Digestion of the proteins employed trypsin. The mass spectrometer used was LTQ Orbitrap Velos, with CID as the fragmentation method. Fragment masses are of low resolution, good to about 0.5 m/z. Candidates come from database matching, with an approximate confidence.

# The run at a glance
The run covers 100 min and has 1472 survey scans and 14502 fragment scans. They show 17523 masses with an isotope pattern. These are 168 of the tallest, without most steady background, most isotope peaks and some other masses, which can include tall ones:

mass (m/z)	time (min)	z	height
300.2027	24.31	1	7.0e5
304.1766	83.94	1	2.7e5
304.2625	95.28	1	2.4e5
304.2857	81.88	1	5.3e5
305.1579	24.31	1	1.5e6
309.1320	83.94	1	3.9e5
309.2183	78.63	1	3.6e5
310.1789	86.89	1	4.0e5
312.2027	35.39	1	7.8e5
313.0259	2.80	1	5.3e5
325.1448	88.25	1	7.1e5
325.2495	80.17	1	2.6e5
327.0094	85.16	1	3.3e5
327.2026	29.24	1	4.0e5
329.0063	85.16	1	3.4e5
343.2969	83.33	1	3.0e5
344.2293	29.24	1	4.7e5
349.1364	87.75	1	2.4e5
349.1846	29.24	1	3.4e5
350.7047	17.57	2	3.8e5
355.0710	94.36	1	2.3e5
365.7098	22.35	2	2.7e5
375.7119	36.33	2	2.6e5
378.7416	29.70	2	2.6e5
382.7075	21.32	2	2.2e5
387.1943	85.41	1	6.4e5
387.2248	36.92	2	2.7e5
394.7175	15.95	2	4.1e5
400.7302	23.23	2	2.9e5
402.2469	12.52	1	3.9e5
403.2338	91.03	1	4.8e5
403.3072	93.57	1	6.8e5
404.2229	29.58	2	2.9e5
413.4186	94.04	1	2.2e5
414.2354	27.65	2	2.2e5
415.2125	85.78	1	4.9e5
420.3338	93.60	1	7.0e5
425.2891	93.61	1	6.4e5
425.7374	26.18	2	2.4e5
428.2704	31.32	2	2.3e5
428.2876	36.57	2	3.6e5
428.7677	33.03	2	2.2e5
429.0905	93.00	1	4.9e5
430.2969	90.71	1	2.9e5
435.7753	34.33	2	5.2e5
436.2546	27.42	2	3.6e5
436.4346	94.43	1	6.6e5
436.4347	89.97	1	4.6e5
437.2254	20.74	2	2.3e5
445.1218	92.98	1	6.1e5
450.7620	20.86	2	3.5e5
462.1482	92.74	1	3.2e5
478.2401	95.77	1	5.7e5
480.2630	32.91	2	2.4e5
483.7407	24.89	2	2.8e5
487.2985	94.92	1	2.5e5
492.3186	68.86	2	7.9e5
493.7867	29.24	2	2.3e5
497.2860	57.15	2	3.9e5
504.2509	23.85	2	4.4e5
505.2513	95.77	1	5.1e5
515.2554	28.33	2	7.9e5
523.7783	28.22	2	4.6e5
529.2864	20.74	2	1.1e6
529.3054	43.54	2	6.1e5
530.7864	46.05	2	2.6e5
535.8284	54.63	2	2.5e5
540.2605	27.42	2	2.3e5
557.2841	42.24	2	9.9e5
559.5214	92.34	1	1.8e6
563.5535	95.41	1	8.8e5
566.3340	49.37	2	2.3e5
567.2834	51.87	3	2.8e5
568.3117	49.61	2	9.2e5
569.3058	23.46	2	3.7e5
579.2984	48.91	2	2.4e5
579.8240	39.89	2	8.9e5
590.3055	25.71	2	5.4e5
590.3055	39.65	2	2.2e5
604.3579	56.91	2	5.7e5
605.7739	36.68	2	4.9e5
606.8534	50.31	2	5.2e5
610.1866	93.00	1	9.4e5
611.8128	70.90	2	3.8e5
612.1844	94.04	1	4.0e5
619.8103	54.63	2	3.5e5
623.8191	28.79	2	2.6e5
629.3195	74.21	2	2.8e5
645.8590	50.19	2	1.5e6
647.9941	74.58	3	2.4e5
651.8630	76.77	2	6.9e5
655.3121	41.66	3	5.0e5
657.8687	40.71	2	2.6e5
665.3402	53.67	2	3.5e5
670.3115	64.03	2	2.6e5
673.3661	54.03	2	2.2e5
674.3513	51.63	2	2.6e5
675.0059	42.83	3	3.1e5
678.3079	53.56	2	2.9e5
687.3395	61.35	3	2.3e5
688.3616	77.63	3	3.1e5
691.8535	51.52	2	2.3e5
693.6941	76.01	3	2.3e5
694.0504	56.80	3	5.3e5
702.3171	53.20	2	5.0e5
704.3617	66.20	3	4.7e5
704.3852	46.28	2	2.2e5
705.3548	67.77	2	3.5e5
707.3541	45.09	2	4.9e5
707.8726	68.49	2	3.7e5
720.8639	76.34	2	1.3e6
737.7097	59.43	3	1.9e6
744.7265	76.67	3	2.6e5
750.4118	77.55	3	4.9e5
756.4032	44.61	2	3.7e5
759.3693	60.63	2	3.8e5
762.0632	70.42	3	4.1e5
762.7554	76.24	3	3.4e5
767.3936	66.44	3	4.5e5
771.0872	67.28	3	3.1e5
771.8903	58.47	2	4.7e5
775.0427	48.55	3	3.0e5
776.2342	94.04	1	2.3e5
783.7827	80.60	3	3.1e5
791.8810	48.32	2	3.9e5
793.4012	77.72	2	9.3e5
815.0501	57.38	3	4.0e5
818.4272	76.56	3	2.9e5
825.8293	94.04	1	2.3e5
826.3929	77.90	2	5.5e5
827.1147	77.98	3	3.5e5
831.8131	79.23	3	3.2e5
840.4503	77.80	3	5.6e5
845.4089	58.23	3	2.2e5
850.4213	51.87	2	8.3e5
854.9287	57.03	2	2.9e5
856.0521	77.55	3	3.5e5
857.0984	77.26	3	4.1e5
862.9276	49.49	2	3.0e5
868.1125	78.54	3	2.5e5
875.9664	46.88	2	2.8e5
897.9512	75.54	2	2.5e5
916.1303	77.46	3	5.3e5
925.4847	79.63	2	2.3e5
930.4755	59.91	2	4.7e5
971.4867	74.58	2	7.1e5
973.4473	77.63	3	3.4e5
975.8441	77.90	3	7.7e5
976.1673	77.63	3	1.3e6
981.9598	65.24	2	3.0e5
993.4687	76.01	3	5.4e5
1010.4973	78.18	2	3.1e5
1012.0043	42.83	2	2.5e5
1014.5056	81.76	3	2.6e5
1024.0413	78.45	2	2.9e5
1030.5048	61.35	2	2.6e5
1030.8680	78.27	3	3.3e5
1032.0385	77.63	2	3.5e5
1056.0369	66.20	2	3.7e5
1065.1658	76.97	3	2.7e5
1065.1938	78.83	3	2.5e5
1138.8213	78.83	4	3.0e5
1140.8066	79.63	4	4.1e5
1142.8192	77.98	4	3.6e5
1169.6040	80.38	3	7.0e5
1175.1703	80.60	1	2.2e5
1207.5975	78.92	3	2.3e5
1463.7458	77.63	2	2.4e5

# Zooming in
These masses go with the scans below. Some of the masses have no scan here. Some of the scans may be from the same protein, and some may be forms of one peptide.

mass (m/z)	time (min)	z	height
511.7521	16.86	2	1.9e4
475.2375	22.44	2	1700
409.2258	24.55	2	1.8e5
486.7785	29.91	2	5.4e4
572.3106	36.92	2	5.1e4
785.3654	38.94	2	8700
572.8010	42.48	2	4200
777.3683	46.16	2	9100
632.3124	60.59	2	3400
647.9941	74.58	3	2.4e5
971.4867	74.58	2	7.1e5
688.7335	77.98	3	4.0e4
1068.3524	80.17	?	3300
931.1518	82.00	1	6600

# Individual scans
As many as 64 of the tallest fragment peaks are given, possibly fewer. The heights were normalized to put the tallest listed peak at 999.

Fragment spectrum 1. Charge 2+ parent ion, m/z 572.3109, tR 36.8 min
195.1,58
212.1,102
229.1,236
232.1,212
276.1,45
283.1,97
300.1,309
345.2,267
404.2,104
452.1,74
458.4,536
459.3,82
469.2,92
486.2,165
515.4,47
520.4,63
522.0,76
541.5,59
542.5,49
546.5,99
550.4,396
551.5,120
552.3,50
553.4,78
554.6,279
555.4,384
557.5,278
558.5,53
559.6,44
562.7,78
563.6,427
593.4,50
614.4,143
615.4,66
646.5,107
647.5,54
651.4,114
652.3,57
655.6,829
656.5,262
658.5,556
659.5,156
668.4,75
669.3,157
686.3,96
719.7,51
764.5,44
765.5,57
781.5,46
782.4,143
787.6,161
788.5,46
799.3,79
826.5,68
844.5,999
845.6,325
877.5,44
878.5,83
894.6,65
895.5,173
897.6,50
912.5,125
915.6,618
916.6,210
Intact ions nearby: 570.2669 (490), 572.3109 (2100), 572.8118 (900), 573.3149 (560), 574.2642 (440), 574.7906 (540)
Candidates:
#1 NNAGETVLLGR - 99%
Fragment matches: 212.1 (b2-NH3); 229.1 (b2); 232.1 (y2); 283.1 (b3-NH3); 300.1 (b3); 345.2 (y3); 458.4 (y4); 459.3 (y4 isotope); 469.2 (b5-NH3); 486.2 (b5); 515.4 (y10^2); 557.5 (y5); 558.5 (y5 isotope); 563.6 (prec-H2O^2); 658.5 (y6); 659.5 (y6 isotope); 668.4 (b7-H2O); 669.3 (b7-NH3); 686.3 (b7); 781.5 (b8-H2O); 782.4 (b8-NH3); 787.6 (y7); 788.5 (y7 isotope); 799.3 (b8); 826.5 (y8-H2O); 844.5 (y8); 845.6 (y8 isotope); 894.6 (b9-H2O); 895.5 (b9-NH3); 897.6 (y9-H2O); 912.5 (b9); 915.6 (y9); 916.6 (y9 isotope)

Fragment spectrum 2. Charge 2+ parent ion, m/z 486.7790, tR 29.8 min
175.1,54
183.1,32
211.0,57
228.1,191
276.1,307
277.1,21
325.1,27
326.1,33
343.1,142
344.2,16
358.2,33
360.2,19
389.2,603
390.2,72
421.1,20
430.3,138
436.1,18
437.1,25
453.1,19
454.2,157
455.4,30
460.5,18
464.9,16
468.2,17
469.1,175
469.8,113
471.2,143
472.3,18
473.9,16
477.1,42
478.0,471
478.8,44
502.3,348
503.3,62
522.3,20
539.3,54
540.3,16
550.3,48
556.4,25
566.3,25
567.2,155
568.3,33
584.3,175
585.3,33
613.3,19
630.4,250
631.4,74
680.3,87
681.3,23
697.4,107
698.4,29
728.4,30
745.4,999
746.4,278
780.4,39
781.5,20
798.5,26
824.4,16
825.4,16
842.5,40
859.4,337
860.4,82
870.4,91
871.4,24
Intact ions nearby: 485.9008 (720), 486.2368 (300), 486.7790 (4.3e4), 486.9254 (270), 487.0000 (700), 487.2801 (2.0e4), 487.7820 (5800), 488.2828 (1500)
Candidates:
#1 LNNEITLR - 90%
#2 LNNEILTR - 5%
The peaks leave doubt about the order of one residue pair.
Fragment matches, assuming the first: 175.1 (y1); 211.0 (b2-NH3); 228.1 (b2); 325.1 (b3-NH3); 389.2 (y3); 390.2 (y3 isotope); 430.3 (y7^2); 454.2 (b4-NH3); 455.4 (b4-NH3 isotope); 471.2 (b4); 472.3 (b4 isotope); 478.0 (prec-H2O^2); 502.3 (y4); 503.3 (y4 isotope); 556.4 (a5); 566.3 (b5-H2O); 567.2 (b5-NH3); 568.3 (b5-NH3 isotope); 584.3 (b5); 585.3 (b5 isotope); 728.4 (y6-NH3); 745.4 (y6); 746.4 (y6 isotope); 780.4 (b7-H2O); 798.5 (b7); 842.5 (y7-NH3); 859.4 (y7); 860.4 (y7 isotope)

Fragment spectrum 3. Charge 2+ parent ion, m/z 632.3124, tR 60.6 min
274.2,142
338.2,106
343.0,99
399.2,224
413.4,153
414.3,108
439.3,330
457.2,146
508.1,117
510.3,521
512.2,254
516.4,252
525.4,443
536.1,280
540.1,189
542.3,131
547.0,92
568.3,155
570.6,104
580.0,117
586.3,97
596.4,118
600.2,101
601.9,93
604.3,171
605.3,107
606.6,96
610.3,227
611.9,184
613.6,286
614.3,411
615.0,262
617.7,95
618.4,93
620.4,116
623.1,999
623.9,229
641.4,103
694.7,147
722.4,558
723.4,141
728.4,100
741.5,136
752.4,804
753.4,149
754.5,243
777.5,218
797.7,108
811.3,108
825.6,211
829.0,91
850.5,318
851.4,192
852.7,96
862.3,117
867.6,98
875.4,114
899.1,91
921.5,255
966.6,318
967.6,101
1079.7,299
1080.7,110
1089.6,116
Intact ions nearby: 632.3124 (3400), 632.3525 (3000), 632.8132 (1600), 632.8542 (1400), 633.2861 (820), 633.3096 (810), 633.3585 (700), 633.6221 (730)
Candidates:
#1 N(+0.98)VQAQWFDVR - 95%
Fragment matches: 274.2 (y2); 343.0 (b3); 525.4 (y8^2); 536.1 (y4); 542.3 (b5); 623.1 (prec-H2O^2); 722.4 (y5); 723.4 (y5 isotope); 728.4 (b6); 850.5 (y6); 851.4 (y6 isotope); 875.4 (b7); 921.5 (y7); 1089.6 (b9)

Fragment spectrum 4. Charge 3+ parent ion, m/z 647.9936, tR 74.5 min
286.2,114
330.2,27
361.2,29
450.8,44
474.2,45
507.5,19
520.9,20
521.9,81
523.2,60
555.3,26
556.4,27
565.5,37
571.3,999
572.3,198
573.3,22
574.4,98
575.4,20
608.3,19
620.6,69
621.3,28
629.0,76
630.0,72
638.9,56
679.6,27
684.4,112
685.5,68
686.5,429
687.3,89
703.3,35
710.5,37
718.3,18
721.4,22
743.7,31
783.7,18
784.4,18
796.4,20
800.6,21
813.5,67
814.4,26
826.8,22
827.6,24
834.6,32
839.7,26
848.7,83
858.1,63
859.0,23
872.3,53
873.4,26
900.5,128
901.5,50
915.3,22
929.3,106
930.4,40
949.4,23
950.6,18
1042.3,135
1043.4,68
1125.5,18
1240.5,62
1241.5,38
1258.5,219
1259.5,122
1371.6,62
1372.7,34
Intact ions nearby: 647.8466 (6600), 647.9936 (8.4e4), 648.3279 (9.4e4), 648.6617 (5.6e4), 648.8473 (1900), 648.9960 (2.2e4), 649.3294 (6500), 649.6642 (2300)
Candidates: no reliable match

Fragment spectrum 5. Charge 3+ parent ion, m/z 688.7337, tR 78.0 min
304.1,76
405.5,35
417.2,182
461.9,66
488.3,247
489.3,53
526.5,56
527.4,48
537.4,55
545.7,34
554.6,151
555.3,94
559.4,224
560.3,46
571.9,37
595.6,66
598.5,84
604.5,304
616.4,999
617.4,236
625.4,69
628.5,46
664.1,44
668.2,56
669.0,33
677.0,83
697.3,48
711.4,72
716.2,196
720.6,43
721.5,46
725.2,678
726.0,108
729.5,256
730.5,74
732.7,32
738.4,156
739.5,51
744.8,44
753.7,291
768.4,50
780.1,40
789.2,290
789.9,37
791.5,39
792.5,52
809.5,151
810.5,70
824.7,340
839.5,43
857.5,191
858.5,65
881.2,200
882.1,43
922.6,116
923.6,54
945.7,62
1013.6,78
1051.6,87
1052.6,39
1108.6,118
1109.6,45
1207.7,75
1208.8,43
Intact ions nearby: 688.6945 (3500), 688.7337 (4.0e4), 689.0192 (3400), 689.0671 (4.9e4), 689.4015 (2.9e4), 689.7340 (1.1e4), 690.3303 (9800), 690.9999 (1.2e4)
Candidates: no reliable match

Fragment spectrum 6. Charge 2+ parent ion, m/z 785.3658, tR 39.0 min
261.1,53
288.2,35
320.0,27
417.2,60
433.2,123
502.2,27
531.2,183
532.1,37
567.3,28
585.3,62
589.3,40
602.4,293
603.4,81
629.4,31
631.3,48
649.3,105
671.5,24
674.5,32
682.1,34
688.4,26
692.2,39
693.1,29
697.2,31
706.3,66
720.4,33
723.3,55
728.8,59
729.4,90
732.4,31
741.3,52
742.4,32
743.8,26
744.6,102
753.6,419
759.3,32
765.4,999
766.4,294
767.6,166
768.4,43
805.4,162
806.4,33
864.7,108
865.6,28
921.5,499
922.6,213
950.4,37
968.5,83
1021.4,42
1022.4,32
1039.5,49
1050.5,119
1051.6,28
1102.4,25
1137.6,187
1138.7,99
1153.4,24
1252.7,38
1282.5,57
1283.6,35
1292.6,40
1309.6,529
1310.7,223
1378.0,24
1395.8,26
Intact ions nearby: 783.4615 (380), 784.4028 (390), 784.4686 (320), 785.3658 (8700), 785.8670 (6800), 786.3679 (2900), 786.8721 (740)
Candidates: none found

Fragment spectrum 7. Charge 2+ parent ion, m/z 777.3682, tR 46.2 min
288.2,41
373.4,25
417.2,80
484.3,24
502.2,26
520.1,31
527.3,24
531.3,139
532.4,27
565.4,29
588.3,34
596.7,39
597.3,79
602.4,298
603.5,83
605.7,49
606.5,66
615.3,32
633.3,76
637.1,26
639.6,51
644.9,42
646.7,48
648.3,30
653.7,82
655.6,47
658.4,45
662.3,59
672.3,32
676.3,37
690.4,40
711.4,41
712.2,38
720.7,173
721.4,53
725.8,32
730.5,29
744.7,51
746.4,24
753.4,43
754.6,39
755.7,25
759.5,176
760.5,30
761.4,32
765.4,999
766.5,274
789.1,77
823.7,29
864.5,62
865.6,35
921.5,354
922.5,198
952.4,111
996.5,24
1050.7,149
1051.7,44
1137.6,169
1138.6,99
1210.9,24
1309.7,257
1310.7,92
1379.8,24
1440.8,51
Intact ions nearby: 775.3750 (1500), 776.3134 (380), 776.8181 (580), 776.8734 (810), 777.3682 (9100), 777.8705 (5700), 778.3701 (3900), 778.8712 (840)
Candidates: unknown

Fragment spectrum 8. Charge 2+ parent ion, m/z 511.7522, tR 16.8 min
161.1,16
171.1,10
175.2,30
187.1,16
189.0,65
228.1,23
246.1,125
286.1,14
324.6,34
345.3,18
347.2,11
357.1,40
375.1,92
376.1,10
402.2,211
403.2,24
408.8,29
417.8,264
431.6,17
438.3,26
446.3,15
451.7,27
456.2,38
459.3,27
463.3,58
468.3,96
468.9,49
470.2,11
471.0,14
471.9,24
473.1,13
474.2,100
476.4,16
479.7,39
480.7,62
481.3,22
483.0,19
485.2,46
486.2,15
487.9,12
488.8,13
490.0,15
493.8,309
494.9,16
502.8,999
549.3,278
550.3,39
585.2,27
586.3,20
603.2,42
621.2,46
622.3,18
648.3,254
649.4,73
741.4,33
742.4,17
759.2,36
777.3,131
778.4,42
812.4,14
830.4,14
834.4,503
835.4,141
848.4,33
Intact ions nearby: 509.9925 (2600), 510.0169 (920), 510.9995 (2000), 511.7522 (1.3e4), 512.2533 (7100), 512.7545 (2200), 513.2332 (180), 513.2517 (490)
Candidates: unassigned

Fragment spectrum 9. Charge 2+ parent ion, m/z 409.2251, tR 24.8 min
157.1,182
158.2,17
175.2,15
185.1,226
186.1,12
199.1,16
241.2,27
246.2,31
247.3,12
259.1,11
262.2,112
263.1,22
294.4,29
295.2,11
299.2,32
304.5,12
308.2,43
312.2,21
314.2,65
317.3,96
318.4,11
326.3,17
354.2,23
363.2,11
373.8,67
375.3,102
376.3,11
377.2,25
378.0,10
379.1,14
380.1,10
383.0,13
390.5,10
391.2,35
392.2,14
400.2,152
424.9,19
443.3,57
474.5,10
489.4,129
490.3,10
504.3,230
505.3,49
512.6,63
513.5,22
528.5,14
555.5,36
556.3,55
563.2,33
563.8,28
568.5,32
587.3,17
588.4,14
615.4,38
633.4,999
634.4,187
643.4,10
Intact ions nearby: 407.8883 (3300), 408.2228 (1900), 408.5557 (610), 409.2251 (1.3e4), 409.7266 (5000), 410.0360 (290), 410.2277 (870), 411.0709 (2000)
Candidates:
#1 AIEESLR - 65%
#2 LAELESR - 10%
Another sequence also explains some of the peaks.
Fragment matches, assuming the first: 157.1 (a2 or y1-H2O); 185.1 (b2); 314.2 (b3); 317.3 (y5^2); 373.8 (y6^2); 375.3 (y3); 376.3 (y3 isotope); 400.2 (prec-H2O^2); 443.3 (b4); 504.3 (y4); 505.3 (y4 isotope); 633.4 (y5); 634.4 (y5 isotope)

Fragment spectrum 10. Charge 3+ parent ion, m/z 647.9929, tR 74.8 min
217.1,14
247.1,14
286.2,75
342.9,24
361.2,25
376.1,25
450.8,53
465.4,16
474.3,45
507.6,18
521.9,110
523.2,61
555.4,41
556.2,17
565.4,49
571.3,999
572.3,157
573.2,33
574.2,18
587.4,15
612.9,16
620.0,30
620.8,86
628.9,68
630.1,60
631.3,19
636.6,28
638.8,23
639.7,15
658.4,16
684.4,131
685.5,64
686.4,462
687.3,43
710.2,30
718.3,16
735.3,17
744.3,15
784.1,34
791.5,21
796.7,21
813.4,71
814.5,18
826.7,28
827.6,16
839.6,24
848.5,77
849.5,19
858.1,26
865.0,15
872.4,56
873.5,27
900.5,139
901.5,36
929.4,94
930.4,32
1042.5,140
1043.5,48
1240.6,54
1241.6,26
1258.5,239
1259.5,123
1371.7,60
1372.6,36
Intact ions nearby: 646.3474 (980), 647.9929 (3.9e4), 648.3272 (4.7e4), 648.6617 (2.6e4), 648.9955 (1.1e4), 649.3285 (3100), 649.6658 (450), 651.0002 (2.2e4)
Candidates: no peptide assigned

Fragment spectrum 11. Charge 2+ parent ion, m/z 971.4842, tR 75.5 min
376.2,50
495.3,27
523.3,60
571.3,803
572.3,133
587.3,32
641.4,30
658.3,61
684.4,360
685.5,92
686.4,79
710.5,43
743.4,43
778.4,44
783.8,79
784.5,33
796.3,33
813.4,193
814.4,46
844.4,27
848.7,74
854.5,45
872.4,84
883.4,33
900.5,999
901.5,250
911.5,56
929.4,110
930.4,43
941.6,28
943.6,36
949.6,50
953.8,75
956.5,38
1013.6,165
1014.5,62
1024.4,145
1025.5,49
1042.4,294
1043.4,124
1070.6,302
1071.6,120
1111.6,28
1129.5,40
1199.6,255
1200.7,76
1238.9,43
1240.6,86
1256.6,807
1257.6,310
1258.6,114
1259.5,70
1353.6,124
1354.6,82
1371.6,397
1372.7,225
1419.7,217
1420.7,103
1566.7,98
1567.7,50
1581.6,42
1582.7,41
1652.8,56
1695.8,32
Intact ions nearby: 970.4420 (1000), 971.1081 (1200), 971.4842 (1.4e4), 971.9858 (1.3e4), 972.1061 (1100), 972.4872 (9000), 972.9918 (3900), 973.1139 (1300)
Candidates: no reliable match

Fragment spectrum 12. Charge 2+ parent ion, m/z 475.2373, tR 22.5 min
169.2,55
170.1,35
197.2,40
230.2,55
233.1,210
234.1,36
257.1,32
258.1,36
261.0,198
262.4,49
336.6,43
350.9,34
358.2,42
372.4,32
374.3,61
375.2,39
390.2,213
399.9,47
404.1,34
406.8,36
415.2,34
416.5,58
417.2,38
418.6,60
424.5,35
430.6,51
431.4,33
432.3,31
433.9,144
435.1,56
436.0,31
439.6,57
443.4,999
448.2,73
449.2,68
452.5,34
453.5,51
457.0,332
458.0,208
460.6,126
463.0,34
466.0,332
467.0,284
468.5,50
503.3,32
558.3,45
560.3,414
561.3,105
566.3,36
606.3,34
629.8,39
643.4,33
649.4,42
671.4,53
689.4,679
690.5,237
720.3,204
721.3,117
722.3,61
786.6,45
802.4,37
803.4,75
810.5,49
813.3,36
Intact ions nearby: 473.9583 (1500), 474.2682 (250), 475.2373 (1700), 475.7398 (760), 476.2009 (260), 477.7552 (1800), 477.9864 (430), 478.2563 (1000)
Candidates:
#1 M(+15.99)LEEGINK - 98%
Fragment matches: 233.1 (a2); 261.0 (b2 or y2); 374.3 (y3); 390.2 (b3); 466.0 (prec-H2O^2); 558.3 (b5-H2O); 560.3 (y5); 561.3 (y5 isotope); 689.4 (y6); 690.5 (y6 isotope); 802.4 (y7); 803.4 (b7)

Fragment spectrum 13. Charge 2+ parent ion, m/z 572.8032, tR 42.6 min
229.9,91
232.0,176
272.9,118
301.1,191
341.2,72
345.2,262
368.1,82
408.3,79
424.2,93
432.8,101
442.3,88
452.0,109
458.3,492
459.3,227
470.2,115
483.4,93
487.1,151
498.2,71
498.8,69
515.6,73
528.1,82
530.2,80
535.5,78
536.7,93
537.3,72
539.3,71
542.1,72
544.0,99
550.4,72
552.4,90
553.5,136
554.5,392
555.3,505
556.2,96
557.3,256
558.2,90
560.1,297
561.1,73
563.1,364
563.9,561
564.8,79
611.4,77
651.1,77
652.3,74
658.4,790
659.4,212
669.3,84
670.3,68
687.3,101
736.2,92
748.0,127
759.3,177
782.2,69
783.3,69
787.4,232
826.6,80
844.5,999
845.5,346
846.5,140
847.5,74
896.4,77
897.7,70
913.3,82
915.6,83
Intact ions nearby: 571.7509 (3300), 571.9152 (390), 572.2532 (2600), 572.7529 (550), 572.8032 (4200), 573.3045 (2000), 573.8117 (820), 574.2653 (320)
Compared with scan 1, the neutral mass is about 0.98 Da heavier. Recurring here: scan 1's y2, y3, y4, y5, y6, y7, y8 and y9.
Candidates:
#1 NN(+0.98)AGETVLLGR - 85%
#2 N(+0.98)NAGETVLLGR - 10%
These differ only in where the modification sits.
Fragment matches, assuming the first: 229.9 (b2); 232.0 (y2); 301.1 (b3); 341.2 (b4-NH3); 345.2 (y3); 458.3 (y4); 470.2 (b5-NH3); 487.1 (b5); 539.3 (y5-H2O); 557.3 (y5); 558.2 (y5 isotope); 563.9 (prec-H2O^2); 658.4 (y6); 659.4 (y6 isotope); 669.3 (b7-H2O); 687.3 (b7); 782.2 (b8-H2O); 783.3 (b8-NH3); 787.4 (y7); 844.5 (y8); 845.5 (y8 isotope); 896.4 (b9-NH3); 913.3 (b9); 915.6 (y9)

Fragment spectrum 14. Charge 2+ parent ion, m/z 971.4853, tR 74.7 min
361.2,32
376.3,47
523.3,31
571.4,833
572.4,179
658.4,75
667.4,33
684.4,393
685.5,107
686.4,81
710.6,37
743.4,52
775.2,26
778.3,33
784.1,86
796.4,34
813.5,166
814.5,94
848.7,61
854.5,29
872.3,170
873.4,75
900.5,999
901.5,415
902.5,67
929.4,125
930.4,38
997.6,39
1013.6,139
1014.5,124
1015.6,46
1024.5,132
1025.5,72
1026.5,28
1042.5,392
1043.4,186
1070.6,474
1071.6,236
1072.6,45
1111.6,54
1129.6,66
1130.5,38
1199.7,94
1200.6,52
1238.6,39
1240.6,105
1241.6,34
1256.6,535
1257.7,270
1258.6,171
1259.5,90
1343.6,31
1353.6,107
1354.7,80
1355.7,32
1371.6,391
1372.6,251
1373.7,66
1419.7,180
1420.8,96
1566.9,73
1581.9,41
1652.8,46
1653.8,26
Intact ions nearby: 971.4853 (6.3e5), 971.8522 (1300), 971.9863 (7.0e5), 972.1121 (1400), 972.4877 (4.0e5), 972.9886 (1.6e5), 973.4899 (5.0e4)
Candidates: no confident match

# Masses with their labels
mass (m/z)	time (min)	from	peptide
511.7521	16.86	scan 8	no label
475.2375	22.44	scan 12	M(+15.99)LEEGINK
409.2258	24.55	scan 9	AIEESLR (uncertain)
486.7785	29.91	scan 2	LNNEITLR
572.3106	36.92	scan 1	NNAGETVLLGR
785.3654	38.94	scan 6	no label
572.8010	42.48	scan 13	NN(+0.98)AGETVLLGR (site uncertain)
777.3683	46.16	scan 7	no label
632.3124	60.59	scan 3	N(+0.98)VQAQWFDVR
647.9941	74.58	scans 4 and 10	no label
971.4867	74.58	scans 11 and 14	no label
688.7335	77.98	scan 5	no label
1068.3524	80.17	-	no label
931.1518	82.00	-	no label